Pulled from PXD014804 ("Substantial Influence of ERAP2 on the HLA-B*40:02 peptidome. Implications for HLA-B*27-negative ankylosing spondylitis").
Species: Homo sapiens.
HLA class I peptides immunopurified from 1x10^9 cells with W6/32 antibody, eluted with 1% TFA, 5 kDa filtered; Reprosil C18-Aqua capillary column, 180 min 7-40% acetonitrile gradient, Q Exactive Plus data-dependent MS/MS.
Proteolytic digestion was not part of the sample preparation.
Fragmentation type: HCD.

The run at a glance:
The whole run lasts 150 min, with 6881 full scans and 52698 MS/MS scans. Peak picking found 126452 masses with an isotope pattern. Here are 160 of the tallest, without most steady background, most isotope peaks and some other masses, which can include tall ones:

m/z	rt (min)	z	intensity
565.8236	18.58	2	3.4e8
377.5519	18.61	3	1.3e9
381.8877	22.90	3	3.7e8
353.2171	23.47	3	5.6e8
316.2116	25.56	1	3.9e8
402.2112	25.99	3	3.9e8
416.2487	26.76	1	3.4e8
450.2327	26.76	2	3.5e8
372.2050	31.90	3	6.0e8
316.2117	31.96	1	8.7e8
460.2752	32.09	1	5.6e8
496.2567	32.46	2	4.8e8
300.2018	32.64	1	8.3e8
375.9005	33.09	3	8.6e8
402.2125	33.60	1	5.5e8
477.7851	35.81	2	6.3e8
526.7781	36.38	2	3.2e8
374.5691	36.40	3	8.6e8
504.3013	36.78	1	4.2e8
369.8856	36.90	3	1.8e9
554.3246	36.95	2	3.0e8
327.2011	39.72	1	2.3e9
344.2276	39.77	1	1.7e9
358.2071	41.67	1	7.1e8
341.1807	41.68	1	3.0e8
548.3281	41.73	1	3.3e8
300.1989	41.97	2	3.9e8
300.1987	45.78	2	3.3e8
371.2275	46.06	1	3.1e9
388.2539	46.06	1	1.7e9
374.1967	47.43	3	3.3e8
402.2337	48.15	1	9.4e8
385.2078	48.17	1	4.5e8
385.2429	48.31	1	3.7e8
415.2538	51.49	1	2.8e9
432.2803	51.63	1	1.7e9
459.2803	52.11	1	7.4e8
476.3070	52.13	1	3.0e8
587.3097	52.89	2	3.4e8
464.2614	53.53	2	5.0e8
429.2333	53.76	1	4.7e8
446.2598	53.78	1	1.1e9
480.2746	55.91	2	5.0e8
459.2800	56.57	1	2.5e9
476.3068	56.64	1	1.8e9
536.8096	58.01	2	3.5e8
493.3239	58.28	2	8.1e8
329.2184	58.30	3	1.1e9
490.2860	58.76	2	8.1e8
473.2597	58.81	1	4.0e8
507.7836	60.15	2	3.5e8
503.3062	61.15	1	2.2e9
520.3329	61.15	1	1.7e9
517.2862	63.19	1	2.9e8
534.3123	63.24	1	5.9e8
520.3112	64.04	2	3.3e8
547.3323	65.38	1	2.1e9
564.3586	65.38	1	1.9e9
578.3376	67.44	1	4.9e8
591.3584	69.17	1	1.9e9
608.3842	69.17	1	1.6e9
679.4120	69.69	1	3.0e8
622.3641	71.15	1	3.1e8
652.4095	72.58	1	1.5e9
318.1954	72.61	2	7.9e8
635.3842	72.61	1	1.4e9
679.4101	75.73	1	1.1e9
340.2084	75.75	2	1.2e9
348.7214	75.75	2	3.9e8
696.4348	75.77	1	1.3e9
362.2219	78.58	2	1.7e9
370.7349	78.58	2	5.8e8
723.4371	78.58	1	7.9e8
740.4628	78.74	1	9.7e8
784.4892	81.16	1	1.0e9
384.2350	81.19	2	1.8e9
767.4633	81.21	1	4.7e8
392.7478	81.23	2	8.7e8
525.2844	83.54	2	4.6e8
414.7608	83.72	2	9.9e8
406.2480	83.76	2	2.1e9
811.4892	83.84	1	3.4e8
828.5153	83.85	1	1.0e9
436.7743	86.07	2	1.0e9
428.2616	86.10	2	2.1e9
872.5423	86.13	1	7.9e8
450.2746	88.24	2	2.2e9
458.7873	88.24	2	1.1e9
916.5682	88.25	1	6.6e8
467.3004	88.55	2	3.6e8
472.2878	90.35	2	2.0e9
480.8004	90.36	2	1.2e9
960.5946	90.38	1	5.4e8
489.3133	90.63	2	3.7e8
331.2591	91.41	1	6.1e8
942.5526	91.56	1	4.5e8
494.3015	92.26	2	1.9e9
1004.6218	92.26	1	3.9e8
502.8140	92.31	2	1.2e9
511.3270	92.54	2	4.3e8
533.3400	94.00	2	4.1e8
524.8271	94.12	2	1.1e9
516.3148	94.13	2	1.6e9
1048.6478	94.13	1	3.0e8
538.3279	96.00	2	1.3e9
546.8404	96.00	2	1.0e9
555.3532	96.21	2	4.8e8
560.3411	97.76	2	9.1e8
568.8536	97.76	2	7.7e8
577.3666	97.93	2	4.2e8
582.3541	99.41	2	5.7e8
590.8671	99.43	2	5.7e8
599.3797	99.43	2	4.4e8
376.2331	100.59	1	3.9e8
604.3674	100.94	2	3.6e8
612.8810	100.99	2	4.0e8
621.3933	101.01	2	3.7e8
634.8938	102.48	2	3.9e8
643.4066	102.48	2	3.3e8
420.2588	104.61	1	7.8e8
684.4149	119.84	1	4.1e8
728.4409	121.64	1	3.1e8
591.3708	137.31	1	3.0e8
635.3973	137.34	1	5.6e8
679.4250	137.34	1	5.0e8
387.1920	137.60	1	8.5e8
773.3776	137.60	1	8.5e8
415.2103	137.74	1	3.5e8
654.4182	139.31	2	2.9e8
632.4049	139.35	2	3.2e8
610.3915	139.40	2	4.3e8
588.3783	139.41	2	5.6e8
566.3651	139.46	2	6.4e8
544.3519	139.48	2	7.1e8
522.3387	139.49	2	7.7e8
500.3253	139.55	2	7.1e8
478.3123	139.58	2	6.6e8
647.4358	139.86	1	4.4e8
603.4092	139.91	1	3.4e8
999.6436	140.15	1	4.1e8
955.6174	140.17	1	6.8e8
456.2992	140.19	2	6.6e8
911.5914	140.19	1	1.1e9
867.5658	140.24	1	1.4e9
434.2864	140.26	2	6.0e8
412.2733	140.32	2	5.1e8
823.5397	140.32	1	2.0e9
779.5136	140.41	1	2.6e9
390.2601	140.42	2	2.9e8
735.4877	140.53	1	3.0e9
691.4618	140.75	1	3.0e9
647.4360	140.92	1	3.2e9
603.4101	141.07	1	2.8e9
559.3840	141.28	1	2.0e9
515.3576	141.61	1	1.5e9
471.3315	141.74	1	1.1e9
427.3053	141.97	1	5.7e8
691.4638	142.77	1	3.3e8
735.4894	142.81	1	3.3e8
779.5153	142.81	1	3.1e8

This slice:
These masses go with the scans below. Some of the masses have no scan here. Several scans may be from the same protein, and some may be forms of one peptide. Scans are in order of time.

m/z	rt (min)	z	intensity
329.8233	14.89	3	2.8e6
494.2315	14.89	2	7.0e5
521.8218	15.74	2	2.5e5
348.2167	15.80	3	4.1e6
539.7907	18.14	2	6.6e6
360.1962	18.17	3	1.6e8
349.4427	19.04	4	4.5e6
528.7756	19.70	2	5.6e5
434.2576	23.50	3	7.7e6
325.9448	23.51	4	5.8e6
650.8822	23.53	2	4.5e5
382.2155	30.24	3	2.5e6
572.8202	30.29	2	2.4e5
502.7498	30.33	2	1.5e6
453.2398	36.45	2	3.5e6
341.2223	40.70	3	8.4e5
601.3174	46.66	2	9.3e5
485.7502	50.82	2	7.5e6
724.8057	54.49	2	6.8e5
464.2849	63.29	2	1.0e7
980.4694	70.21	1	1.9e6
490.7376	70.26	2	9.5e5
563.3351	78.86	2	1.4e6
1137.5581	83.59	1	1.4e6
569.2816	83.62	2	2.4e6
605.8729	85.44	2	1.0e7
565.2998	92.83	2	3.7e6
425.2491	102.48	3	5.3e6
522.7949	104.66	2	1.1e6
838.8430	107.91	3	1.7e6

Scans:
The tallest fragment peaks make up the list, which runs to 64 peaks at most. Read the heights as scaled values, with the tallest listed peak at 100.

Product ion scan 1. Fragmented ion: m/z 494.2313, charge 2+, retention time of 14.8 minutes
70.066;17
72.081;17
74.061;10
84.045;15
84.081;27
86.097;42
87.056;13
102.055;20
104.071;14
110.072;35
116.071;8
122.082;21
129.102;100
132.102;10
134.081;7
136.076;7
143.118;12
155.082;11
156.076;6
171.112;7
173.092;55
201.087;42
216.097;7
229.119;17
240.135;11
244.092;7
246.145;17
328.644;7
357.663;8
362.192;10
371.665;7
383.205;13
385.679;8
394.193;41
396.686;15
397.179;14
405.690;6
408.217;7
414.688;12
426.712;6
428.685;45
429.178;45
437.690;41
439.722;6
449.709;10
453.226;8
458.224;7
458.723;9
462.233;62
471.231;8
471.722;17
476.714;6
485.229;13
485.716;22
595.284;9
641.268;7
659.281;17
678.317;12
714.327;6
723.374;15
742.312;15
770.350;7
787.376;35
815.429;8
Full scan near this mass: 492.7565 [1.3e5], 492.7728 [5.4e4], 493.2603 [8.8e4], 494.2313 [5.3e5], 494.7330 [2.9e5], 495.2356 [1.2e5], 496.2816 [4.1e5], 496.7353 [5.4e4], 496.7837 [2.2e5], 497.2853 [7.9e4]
Putative IDs:
1. AEKEM(ox)HNL: 99%
Source protein: Serine/threonine-protein kinase RIO3 (RIOK3, O14730)
Peaks accounted for:
- 84.045: imm. E-H2O
- 84.081: imm. K-NH3
- 86.097: imm. L/I
- 87.056: imm. N
- 102.055: imm. E
- 110.072: imm. H
- 132.102: y1
- 173.092: a2
- 201.087: b2
- 229.119: y2-NH3
- 246.145: y2
- 362.192: y6-CH4SO 2+
- 371.665: b6 2+
- 383.205: y3
- 385.679: y6-NH3 2+
- 394.193: y6 2+
- 428.685: b7 2+
- 449.709: y7-H2O 2+
- 458.224: b4
- 462.233: precursor-CH4SO 2+
- 485.229: precursor-H2O 2+
- 485.716: precursor-NH3 2+
- 595.284: y5-CH4SO
- 641.268: y5-H2O
- 659.281: y5
- 678.317: b6-CH4SO
- 714.327: a6
- 723.374: y6-CH4SO
- 742.312: b6
- 770.350: y6-NH3
- 787.376: y6

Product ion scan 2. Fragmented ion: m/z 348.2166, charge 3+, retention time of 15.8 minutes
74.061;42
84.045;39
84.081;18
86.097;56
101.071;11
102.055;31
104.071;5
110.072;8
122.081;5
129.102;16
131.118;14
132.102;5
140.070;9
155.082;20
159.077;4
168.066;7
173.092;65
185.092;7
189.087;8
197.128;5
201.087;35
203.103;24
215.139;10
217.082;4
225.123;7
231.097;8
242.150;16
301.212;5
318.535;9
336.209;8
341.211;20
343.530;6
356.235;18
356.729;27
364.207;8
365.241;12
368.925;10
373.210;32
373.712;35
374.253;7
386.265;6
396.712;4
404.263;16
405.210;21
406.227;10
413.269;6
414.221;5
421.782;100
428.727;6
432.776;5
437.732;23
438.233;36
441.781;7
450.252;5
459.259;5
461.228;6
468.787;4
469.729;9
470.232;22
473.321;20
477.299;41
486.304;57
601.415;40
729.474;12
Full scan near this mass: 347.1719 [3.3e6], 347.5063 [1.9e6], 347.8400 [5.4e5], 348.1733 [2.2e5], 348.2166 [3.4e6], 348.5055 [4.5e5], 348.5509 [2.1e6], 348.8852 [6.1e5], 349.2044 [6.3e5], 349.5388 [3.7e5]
Putative IDs:
1. AELQKVRKA: 99%
Source protein: Eukaryotic translation initiation factor 3 subunit A (EIF3A, Q14152)
Peaks accounted for:
- 84.045: imm. E-H2O
- 84.081: imm. K-NH3
- 86.097: imm. L/I
- 101.071: imm. Q
- 102.055: imm. E
- 173.092: a2
- 201.087: b2
- 242.150: internal LQ
- 301.212: y5 2+
- 356.729: y6-NH3 2+
- 365.241: y6 2+
- 374.253: y3
- 413.269: y7-NH3 2+
- 421.782: y7 2+
- 468.787: b8-NH3 2+
- 473.321: y4
- 477.299: b8 2+
- 486.304: y8 2+
- 601.415: y5
- 729.474: y6

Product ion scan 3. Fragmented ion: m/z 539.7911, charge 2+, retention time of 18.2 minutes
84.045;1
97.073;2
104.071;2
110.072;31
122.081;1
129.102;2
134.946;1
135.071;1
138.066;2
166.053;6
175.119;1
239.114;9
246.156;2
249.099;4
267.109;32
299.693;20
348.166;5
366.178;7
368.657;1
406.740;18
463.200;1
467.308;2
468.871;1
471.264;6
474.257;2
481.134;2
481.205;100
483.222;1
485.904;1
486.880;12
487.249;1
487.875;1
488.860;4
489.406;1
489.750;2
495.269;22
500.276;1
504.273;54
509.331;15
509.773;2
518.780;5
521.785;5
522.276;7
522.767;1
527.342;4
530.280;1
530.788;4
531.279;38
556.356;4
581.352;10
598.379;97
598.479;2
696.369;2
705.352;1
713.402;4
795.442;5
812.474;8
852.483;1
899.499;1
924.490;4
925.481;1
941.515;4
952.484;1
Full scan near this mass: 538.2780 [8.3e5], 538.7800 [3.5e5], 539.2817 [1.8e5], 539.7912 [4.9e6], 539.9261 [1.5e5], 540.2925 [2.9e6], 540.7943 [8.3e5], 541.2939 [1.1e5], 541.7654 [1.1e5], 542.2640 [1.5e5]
Putative IDs:
1. HEVDPVRRA: 99%
Source protein: G1/S-specific cyclin-D2 (CCND2, P30279)
Peaks accounted for:
- 84.045: imm. E-H2O
- 110.072: imm. H
- 239.114: a2
- 246.156: y2
- 249.099: b2-H2O
- 267.109: b2
- 299.693: y5 2+
- 348.166: b3-H2O
- 366.178: b3
- 406.740: y7 2+
- 471.264: y8 2+
- 481.205: b4
- 495.269: b8 2+
- 509.331: internal PVRR
- 530.788: precursor-H2O 2+
- 531.279: precursor-NH3 2+
- 581.352: y5-NH3
- 598.379: y5
- 713.402: y6
- 795.442: y7-NH3
- 812.474: y7
- 924.490: y8-NH3
- 941.515: y8

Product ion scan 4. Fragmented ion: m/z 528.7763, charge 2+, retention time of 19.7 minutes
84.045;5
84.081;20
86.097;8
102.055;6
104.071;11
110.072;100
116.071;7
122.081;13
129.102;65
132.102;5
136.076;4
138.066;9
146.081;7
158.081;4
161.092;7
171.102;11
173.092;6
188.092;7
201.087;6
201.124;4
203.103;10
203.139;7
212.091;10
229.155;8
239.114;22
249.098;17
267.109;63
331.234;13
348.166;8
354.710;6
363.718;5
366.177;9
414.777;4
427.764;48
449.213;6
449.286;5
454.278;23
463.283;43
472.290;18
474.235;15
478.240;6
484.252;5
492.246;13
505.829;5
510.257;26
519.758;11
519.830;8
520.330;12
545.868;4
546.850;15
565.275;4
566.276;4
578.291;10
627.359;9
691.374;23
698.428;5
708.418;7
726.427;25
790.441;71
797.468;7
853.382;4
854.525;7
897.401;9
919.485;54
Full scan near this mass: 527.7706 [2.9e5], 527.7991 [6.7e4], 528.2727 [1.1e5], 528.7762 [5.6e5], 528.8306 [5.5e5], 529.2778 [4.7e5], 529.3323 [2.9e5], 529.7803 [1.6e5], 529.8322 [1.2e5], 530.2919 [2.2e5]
Putative IDs:
1. HEVLTRGSSA: 99%
Source protein: Abscission/NoCut checkpoint regulator (ZFYVE19, Q96K21)
Peaks accounted for:
- 84.045: imm. E-H2O
- 86.097: imm. L/I
- 102.055: imm. E
- 110.072: imm. H
- 239.114: a2
- 249.098: b2-H2O
- 267.109: b2
- 348.166: b3-H2O
- 366.177: b3
- 484.252: b9 2+
- 578.291: y6
- 691.374: y7
- 790.441: y8
- 919.485: y9

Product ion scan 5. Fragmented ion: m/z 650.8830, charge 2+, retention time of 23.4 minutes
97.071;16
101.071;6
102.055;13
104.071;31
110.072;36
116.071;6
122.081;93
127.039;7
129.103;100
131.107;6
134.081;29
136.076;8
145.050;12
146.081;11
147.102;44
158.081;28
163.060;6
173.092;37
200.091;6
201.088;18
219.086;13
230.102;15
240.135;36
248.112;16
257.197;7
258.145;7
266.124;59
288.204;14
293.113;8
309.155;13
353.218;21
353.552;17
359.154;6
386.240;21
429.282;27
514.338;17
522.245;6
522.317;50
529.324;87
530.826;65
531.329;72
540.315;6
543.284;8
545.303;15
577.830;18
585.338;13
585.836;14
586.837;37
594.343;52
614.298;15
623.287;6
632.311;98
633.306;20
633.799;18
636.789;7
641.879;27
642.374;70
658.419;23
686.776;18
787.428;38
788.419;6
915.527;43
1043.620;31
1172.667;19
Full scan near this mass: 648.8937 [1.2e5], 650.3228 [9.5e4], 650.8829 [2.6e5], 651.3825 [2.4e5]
Putative IDs:
1. KEKKELQERL: 99%
Source protein: Eukaryotic translation initiation factor 3 subunit A (EIF3A, Q14152)
Peaks accounted for:
- 101.071: imm. Q
- 102.055: imm. E
- 240.135: b2-H2O
- 258.145: b2
- 288.204: y2
- 386.240: b3
- 514.338: b4
- 522.317: y8 2+
- 545.303: y4
- 577.830: y9-H2O 2+
- 585.338: b9 2+
- 585.836: b9 2+ iso1
- 586.837: y9 2+
- 641.879: precursor-H2O 2+
- 642.374: precursor-NH3 2+
- 787.428: y6
- 915.527: y7
- 1043.620: y8
- 1172.667: y9

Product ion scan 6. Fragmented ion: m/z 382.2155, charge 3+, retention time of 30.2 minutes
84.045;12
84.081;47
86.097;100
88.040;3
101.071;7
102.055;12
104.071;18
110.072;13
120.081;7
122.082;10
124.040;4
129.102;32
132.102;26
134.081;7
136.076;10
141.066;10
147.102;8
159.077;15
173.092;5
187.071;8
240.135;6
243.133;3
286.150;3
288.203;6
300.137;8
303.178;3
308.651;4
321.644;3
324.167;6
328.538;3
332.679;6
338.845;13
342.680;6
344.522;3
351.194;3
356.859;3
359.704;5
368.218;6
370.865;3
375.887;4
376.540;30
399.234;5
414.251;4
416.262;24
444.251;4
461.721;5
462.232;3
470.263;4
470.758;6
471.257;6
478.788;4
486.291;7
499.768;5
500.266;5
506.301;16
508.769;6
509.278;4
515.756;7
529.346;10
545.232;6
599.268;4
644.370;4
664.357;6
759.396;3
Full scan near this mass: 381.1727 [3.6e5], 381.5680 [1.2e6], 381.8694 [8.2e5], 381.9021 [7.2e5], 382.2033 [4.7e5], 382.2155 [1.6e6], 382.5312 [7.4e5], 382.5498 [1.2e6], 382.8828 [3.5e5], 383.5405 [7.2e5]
Putative IDs:
1. KEKDDLQRL: 99%
Source protein: Centromere-associated protein E (CENPE, Q02224)
Peaks accounted for:
- 84.045: imm. E-H2O
- 84.081: imm. K-NH3
- 86.097: imm. L/I
- 88.040: imm. D
- 101.071: imm. Q
- 102.055: imm. E
- 132.102: y1
- 240.135: b2-H2O
- 288.203: y2
- 300.137: b5-NH3 2+
- 308.651: b5 2+
- 376.540: precursor-NH3 3+
- 399.234: y3-NH3
- 416.262: y3
- 444.251: y7 2+
- 499.768: y8-H2O 2+
- 500.266: y8-H2O 2+ iso1
- 508.769: y8 2+
- 529.346: y4
- 599.268: b5-NH3
- 644.370: y5
- 759.396: y6

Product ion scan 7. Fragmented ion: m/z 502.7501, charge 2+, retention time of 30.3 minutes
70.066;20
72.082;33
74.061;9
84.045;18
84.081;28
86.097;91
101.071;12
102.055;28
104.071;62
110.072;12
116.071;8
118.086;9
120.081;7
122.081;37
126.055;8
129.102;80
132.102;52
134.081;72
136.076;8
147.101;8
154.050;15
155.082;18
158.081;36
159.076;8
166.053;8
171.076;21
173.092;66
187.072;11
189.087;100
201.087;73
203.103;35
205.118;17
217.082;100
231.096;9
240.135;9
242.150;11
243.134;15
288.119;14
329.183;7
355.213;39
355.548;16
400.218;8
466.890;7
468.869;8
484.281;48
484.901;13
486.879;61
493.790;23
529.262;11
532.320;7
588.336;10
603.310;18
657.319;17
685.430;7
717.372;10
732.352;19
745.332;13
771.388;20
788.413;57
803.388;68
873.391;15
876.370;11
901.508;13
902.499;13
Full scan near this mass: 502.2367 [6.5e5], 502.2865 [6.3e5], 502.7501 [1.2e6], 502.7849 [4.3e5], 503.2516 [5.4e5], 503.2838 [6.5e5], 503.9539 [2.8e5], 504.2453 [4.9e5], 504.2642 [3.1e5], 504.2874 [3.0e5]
Putative IDs:
1. SEAEKAEQI: 90%
Source protein: Stomatin-like protein 2, mitochondrial (STOML2, Q9UJZ1)
Peaks accounted for:
- 84.045: imm. E-H2O
- 84.081: imm. K-NH3
- 86.097: imm. L/I
- 101.071: imm. Q
- 102.055: imm. E
- 132.102: y1
- 189.087: a2
- 217.082: b2
- 242.150: y2-H2O
- 243.134: y2-NH3
- 288.119: b3
- 329.183: internal AEK
- 400.218: internal AEKA
- 588.336: y5
- 717.372: y6
- 745.332: b7
- 771.388: y7-NH3
- 788.413: y7
- 873.391: b8

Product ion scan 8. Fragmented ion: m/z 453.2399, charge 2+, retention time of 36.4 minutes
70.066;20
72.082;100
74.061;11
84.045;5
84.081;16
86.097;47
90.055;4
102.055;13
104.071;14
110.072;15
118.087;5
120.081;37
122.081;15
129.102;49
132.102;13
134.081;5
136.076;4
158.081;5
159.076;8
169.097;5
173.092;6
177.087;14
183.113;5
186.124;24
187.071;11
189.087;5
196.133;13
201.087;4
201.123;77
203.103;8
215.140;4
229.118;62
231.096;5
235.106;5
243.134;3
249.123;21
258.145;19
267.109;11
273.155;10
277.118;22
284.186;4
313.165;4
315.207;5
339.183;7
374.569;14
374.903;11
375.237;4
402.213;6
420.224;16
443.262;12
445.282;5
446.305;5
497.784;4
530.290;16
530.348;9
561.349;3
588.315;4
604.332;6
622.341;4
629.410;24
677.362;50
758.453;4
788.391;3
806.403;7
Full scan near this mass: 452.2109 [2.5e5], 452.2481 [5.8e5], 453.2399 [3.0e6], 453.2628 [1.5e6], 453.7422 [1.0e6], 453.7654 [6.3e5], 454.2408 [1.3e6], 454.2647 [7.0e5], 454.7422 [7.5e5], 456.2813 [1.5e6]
Putative IDs:
1. VEFSGKPAA: 99%
Source protein: Non-POU domain-containing octamer-binding protein (NONO, Q15233)
Peaks accounted for:
- 70.066: imm. P
- 72.082: imm. V
- 84.045: imm. E-H2O
- 84.081: imm. K-NH3
- 90.055: y1
- 102.055: imm. E
- 120.081: imm. F
- 169.097: internal PA
- 186.124: internal GK
- 201.123: a2
- 229.118: b2
- 235.106: internal FS
- 249.123: internal EF-CO
- 258.145: y3
- 273.155: internal SGK
- 277.118: internal EF
- 339.183: y7 2+
- 420.224: internal FSGK
- 443.262: y5
- 530.290: y6
- 677.362: y7
- 788.391: y8-H2O
- 806.403: y8

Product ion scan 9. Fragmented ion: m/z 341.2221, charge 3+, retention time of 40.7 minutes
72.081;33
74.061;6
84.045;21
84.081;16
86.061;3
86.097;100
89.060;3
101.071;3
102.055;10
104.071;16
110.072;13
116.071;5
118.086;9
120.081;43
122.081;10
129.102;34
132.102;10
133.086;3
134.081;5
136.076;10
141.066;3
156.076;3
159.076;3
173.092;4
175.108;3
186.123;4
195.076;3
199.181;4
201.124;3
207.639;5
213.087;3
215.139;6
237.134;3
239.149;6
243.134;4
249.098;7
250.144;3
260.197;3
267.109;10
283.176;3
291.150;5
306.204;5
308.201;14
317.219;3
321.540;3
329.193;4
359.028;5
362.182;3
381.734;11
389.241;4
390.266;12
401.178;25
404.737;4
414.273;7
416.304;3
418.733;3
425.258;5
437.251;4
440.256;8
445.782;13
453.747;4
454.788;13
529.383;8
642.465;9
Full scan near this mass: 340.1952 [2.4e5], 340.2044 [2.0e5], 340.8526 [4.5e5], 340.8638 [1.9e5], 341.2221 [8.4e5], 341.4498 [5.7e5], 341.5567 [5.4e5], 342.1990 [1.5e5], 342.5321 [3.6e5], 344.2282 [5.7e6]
Putative IDs:
1. IEHILRKL: 99%
Source protein: G1/S-specific cyclin-D2 (CCND2, P30279)
Peaks accounted for:
- 84.045: imm. E-H2O
- 84.081: imm. K-NH3
- 86.097: imm. L/I
- 102.055: imm. E
- 110.072: imm. H
- 132.102: y1
- 215.139: a2
- 243.134: b2
- 260.197: y2
- 362.182: b3-H2O
- 381.734: b6 2+
- 390.266: y6 2+
- 445.782: b7 2+
- 454.788: y7 2+
- 529.383: y4
- 642.465: y5

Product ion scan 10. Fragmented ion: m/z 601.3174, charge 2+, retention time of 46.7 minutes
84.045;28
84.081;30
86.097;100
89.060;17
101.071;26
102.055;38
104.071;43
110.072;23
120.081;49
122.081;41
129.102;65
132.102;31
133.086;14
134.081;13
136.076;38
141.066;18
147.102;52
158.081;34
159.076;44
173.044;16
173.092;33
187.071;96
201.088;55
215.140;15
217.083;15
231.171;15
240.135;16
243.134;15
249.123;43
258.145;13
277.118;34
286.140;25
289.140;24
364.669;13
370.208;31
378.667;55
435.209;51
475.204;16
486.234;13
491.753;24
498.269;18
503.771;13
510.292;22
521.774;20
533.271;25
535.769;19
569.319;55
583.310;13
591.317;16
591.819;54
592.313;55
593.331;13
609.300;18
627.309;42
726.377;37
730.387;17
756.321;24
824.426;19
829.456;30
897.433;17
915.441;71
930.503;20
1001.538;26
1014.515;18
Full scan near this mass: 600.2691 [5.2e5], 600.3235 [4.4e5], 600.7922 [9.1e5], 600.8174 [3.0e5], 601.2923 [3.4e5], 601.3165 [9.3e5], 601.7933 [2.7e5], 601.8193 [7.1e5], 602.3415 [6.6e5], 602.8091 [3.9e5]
Putative IDs:
1. FEQKYKM(ox)VL: 99%
Source protein: Centromere-associated protein E (CENPE, Q02224)
Peaks accounted for:
- 84.045: imm. E-H2O
- 84.081: imm. K-NH3
- 86.097: imm. L/I
- 101.071: imm. Q
- 102.055: imm. E
- 120.081: imm. F
- 132.102: y1
- 136.076: imm. Y
- 231.171: y2
- 249.123: a2
- 277.118: b2
- 486.234: b7 2+
- 533.271: b4
- 535.769: b8 2+
- 569.319: precursor-CH4SO 2+
- 592.313: precursor-H2O 2+
- 824.426: b6

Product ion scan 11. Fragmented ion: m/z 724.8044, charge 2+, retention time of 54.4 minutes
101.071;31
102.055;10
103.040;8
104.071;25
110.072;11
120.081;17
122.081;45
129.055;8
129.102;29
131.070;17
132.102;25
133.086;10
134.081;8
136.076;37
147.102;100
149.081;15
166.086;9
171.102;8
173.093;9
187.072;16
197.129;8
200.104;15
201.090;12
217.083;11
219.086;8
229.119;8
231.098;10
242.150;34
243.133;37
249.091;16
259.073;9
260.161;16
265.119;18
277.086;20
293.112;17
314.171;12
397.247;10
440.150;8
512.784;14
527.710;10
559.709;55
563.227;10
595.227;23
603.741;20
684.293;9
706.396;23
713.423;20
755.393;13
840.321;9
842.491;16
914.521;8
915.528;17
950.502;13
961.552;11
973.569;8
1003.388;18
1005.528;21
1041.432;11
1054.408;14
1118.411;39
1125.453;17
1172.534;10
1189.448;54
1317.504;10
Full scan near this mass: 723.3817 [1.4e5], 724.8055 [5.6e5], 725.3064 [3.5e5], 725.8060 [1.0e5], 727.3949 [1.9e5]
Putative IDs:
1. M(ox)EYDREYDAQL: 99%
Source protein: Serine/threonine-protein kinase RIO3 (RIOK3, O14730)
Peaks accounted for:
- 101.071: imm. Q
- 102.055: imm. E
- 132.102: y1
- 136.076: imm. Y
- 242.150: y2-H2O
- 243.133: y2-NH3
- 249.091: a2
- 259.073: b2-H2O
- 260.161: y2
- 277.086: b2
- 314.171: y3-NH3
- 440.150: b3
- 559.709: b8 2+
- 595.227: b9 2+
- 840.321: b6
- 1003.388: b7
- 1054.408: b8-CH4SO
- 1118.411: b8
- 1125.453: b9-CH4SO
- 1172.534: y9
- 1189.448: b9
- 1317.504: b10

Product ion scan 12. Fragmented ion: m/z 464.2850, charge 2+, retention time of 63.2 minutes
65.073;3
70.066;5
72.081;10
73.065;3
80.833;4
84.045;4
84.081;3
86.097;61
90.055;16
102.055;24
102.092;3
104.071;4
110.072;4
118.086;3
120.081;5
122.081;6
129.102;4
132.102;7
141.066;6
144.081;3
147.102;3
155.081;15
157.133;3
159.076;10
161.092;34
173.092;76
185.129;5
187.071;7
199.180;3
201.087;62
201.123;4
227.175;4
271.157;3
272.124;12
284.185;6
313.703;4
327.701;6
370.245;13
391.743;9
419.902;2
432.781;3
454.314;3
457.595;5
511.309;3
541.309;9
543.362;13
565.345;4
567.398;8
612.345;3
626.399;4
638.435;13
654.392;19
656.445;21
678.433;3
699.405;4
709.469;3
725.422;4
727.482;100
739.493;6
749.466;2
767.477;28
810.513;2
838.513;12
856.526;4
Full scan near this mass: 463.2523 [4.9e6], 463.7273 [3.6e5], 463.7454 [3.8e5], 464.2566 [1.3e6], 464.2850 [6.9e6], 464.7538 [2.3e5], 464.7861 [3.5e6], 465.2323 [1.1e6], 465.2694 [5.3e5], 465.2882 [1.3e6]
Putative IDs:
1. AEAIRILAA: 99%
Source protein: Stomatin-like protein 2, mitochondrial (STOML2, Q9UJZ1)
Peaks accounted for:
- 84.045: imm. E-H2O
- 86.097: imm. L/I
- 90.055: y1
- 102.055: imm. E
- 157.133: internal AI-CO
- 161.092: y2
- 173.092: a2
- 185.129: internal AI
- 199.180: internal IL-CO
- 201.087: b2
- 227.175: internal IL
- 271.157: b5 2+
- 272.124: b3
- 327.701: b6 2+
- 454.314: internal AIRI
- 541.309: b5
- 543.362: y5
- 626.399: a6
- 654.392: b6
- 656.445: y6
- 727.482: y7
- 749.466: b7-H2O
- 767.477: b7
- 838.513: b8
- 856.526: y8

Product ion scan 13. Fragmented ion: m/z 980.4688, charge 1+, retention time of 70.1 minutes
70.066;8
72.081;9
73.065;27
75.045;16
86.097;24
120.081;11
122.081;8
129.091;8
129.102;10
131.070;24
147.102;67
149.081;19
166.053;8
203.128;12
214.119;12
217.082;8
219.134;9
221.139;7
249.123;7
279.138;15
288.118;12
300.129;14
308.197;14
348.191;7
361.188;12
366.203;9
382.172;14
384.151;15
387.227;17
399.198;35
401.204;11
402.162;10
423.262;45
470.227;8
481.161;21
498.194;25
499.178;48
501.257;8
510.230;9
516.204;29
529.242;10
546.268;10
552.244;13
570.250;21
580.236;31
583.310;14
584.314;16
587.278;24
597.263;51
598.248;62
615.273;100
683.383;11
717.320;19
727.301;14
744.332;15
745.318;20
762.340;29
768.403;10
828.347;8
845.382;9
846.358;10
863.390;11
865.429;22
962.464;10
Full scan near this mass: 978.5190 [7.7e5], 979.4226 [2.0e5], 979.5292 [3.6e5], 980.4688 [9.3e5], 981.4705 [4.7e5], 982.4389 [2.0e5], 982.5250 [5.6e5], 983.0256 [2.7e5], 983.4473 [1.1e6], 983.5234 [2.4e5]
Putative IDs:
1. SEGGANVFTV: 99%
Source protein: Aspartate--tRNA ligase, cytoplasmic (DARS1, P14868)
Peaks accounted for:
- 72.081: imm. V
- 120.081: imm. F
- 214.119: internal NV
- 217.082: b2
- 219.134: y2
- 249.123: internal FT
- 300.129: internal GGAN
- 348.191: y3-H2O
- 361.188: internal NVF
- 366.203: y3
- 384.151: b5-H2O
- 402.162: b5
- 498.194: b6-H2O
- 499.178: b6-NH3
- 516.204: b6
- 587.278: a7
- 597.263: b7-H2O
- 598.248: b7-NH3
- 615.273: b7
- 744.332: b8-H2O
- 745.318: b8-NH3
- 762.340: b8
- 845.382: b9-H2O
- 846.358: b9-NH3
- 863.390: b9
- 962.464: precursor-H2O

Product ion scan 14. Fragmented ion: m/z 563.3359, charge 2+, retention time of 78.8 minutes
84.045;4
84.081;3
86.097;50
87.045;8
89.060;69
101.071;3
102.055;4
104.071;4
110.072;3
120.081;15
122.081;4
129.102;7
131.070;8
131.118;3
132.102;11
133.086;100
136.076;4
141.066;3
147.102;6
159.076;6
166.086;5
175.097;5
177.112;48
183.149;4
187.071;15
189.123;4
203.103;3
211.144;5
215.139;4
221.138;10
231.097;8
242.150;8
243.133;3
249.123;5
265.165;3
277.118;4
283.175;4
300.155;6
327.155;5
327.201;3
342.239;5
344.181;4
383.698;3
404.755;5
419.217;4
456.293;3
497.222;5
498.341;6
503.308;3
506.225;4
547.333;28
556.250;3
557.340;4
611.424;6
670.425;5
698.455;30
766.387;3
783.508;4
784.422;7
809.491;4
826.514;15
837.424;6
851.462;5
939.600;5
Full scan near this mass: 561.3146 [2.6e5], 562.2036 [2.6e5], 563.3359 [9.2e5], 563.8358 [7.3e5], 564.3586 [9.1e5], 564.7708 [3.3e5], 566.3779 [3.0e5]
Putative IDs:
1. GELQSLRPIL: 99%
Source protein: Beta/gamma crystallin domain-containing protein 1 (CRYBG1, Q9Y4K1)
Peaks accounted for:
- 84.045: imm. E-H2O
- 86.097: imm. L/I
- 101.071: imm. Q
- 102.055: imm. E
- 132.102: y1
- 159.076: a2
- 187.071: b2
- 300.155: b3
- 342.239: y3
- 404.755: y7-H2O 2+
- 498.341: y4
- 611.424: y5
- 698.455: y6
- 809.491: y7-NH3
- 826.514: y7
- 939.600: y8

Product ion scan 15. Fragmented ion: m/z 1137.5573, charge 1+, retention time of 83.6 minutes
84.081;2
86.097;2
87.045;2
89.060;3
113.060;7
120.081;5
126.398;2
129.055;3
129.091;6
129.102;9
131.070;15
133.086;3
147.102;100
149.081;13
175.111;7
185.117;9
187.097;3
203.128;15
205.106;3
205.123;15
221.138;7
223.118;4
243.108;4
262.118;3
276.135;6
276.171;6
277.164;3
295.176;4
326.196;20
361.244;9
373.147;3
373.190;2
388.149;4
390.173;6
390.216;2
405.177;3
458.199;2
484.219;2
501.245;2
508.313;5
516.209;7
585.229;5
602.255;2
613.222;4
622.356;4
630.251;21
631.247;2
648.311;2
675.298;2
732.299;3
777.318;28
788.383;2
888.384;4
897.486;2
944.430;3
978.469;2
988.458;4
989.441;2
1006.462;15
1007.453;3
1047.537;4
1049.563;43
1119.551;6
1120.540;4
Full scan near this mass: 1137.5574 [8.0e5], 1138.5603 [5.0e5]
Putative IDs:
1. (pyro)-QEFQNFKTL: 99%
Source protein: Centromere-associated protein E (CENPE, Q02224)
Peaks accounted for:
- 84.081: imm. K-NH3
- 86.097: imm. L/I
- 120.081: imm. F
- 361.244: y3
- 388.149: b3
- 390.216: internal NFK
- 405.177: internal EFQ
- 508.313: y4
- 516.209: b4
- 602.255: a5
- 613.222: b5-NH3
- 622.356: y5
- 630.251: b5
- 777.318: b6
- 888.384: b7-NH3
- 897.486: y7
- 978.469: a8
- 988.458: b8-H2O
- 989.441: b8-NH3
- 1006.462: b8
- 1119.551: precursor-H2O
- 1120.540: precursor-NH3

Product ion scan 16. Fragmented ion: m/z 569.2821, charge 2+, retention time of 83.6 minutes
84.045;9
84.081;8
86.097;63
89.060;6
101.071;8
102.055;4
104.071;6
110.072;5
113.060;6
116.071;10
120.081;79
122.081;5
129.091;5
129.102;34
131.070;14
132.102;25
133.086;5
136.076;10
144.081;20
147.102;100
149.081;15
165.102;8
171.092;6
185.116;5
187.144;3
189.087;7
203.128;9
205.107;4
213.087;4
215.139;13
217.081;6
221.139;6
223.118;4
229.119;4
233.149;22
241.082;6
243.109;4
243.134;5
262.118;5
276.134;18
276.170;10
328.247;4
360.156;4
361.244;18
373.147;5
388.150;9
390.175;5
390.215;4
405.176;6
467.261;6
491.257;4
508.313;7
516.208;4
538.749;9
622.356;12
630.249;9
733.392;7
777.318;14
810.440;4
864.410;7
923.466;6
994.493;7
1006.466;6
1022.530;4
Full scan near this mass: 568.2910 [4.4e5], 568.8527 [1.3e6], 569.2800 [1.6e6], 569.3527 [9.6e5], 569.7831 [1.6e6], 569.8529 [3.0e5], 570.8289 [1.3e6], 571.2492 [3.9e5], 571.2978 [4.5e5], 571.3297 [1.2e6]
The same neutral mass as scan 15, in a different charge state and at about the same time. Shared peaks include that scan's b3, b4, b5, b6, b8, y3, y4 and y5.
Putative IDs:
1. (pyro)-QEFQNFKTL: 99%
Source protein: Centromere-associated protein E (CENPE, Q02224)
Peaks accounted for:
- 84.045: a1
- 84.081: imm. K-NH3
- 86.097: imm. L/I
- 101.071: imm. Q
- 102.055: imm. E
- 120.081: imm. F
- 132.102: y1
- 213.087: a2
- 215.139: y2-H2O
- 233.149: y2
- 241.082: b2
- 243.109: internal QN
- 262.118: internal NF
- 276.134: internal FQ
- 276.170: internal FK
- 360.156: a3
- 361.244: y3
- 388.150: b3
- 390.175: internal FQN
- 390.215: internal NFK
- 405.176: internal EFQ
- 508.313: y4
- 516.208: b4
- 622.356: y5
- 630.249: b5
- 733.392: y6-NH3
- 777.318: b6
- 1006.466: b8

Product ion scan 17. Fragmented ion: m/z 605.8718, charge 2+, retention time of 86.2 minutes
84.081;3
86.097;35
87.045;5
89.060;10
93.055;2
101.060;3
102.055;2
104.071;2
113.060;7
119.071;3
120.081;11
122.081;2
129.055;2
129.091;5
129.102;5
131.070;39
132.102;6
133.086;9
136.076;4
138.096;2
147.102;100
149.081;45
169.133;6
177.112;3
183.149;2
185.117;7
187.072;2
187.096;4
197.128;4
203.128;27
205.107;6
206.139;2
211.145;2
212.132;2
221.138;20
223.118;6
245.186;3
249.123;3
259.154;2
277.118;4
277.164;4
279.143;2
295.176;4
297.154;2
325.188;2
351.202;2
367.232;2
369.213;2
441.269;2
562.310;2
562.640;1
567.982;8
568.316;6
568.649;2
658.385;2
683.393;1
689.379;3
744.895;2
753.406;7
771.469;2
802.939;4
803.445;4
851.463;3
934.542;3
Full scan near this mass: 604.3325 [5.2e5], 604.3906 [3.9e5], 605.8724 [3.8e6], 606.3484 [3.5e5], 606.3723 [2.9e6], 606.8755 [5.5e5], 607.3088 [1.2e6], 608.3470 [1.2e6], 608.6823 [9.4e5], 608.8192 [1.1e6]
Putative IDs: no reliable match

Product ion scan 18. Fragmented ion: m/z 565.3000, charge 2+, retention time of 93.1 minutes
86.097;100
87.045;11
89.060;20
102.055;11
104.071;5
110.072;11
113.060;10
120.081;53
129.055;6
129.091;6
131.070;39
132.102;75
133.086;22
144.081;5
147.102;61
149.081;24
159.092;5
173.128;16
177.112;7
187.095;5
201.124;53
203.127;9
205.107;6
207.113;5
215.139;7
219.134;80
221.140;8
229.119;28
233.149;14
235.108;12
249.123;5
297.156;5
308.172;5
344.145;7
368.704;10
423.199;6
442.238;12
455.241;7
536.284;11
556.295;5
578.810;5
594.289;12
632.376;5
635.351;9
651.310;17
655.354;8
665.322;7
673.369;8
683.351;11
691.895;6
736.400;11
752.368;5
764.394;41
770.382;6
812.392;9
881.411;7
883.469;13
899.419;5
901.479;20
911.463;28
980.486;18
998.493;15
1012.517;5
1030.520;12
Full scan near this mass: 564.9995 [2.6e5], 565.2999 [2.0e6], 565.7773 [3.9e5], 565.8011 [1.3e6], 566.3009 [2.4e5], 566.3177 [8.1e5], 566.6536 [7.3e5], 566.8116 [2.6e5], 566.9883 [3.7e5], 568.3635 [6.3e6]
Putative IDs:
1. VEDIHGLFSL: 99%
Source protein: Eukaryotic translation initiation factor 3 subunit A (EIF3A, Q14152)
Peaks accounted for:
- 86.097: imm. L/I
- 102.055: imm. E
- 110.072: imm. H
- 120.081: imm. F
- 132.102: y1
- 201.124: a2
- 207.113: internal FS-CO
- 219.134: y2
- 229.119: b2
- 235.108: internal FS
- 308.172: internal IHG
- 344.145: b3
- 423.199: internal DIHG
- 442.238: y8-H2O 2+
- 455.241: internal HGLF
- 556.295: precursor-H2O 2+
- 594.289: b5
- 651.310: b6
- 655.354: y6-H2O
- 673.369: y6
- 736.400: a7
- 764.394: b7
- 883.469: y8-H2O
- 901.479: y8
- 911.463: b8
- 980.486: b9-H2O
- 998.493: b9
- 1012.517: y9-H2O
- 1030.520: y9

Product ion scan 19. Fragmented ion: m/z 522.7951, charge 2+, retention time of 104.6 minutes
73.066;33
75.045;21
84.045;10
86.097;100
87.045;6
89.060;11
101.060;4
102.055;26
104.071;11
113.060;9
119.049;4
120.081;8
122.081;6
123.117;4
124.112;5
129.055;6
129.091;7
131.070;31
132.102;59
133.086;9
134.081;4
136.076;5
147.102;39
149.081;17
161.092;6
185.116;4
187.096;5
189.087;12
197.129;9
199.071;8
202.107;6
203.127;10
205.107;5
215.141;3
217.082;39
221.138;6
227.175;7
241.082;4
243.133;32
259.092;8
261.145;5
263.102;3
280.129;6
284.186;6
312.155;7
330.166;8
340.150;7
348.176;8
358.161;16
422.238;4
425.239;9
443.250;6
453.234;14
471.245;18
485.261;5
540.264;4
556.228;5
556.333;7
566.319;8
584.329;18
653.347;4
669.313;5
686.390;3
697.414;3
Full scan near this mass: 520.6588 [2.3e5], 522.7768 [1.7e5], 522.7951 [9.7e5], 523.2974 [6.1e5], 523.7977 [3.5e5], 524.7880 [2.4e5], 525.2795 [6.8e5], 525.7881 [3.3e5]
Putative IDs:
1. EEVILLSEL: 99%
Source protein: Centromere-associated protein E (CENPE, Q02224)
Peaks accounted for:
- 84.045: imm. E-H2O
- 86.097: imm. L/I
- 102.055: a1
- 132.102: y1
- 189.087: internal SE-CO
- 199.071: internal SE-H2O
- 217.082: internal SE
- 227.175: internal IL
- 241.082: b2-H2O
- 243.133: y2-H2O
- 259.092: b2
- 261.145: y2
- 330.166: a3
- 340.150: b3-H2O
- 348.176: y3
- 358.161: b3
- 443.250: y4-H2O
- 453.234: b4-H2O
- 471.245: b4
- 556.333: y5-H2O
- 566.319: b5-H2O
- 584.329: b5
- 697.414: b6

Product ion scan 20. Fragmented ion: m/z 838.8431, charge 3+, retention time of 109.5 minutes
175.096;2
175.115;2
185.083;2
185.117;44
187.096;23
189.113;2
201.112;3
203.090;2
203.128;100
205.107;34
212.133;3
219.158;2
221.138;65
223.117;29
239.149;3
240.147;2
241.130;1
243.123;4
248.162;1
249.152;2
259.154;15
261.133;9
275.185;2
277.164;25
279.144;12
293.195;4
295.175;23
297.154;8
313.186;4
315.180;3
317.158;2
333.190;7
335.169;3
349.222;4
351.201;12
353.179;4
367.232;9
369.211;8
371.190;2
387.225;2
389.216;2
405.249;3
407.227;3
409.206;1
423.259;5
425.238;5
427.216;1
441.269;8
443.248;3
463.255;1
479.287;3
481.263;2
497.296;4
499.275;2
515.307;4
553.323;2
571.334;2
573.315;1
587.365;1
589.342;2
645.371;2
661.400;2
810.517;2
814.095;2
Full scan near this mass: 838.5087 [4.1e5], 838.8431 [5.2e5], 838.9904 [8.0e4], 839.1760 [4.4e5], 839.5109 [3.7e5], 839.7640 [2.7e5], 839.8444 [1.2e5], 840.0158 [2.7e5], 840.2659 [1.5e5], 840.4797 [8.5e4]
Putative IDs: no peptide assigned

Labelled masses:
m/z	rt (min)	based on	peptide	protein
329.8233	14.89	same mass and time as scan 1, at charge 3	AEKEM(ox)HNL	RIOK3
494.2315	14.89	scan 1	AEKEM(ox)HNL	RIOK3
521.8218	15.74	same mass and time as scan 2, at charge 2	AELQKVRKA	EIF3A
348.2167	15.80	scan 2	AELQKVRKA	EIF3A
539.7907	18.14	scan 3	HEVDPVRRA	CCND2
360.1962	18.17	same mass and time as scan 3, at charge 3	HEVDPVRRA	CCND2
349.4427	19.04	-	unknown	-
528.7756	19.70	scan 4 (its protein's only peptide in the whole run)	HEVLTRGSSA	ZFYVE19 (rests on one peptide)
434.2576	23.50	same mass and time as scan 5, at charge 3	KEKKELQERL	EIF3A
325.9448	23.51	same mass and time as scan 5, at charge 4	KEKKELQERL	EIF3A
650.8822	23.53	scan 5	KEKKELQERL	EIF3A
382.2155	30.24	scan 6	KEKDDLQRL	CENPE
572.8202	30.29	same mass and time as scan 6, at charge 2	KEKDDLQRL	CENPE
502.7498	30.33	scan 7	SEAEKAEQI	STOML2
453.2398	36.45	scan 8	VEFSGKPAA	NONO
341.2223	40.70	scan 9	IEHILRKL	CCND2
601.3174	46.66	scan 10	FEQKYKM(ox)VL	CENPE
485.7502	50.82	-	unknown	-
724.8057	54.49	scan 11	M(ox)EYDREYDAQL	RIOK3
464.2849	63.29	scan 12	AEAIRILAA	STOML2
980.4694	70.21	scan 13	SEGGANVFTV	DARS1
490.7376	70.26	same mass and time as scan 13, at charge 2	SEGGANVFTV	DARS1
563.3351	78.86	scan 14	GELQSLRPIL	CRYBG1
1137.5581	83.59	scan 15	(pyro)-QEFQNFKTL	CENPE
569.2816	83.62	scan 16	(pyro)-QEFQNFKTL	CENPE
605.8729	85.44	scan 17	unknown	-
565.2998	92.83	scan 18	VEDIHGLFSL	EIF3A
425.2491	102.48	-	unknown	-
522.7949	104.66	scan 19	EEVILLSEL	CENPE
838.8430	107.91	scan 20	unknown	-

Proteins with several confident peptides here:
- Scans 1 and 11: 2 peptides of Serine/threonine-protein kinase RIO3 (RIOK3, O14730). These scans cover residues 86-96 and 329-336 of its 519 residues.
- Scans 2, 5 and 18: 3 peptides of Eukaryotic translation initiation factor 3 subunit A (EIF3A, Q14152). These scans cover residues 253-262, 599-607 and 679-688 of its 1382 residues.
- Scans 3 and 9: 2 peptides of G1/S-specific cyclin-D2 (CCND2, P30279). These scans cover residues 6-14 and 160-167 of its 289 residues.
- Scans 6, 10, 15, 16 and 19: 4 peptides of Centromere-associated protein E (CENPE, Q02224). These scans cover residues 741-749, 817-825, 829-837 and 1442-1450 of its 2701 residues.
- Scans 7 and 12: 2 peptides of Stomatin-like protein 2, mitochondrial (STOML2, Q9UJZ1). These scans cover residues 229-237 and 255-263 of its 356 residues.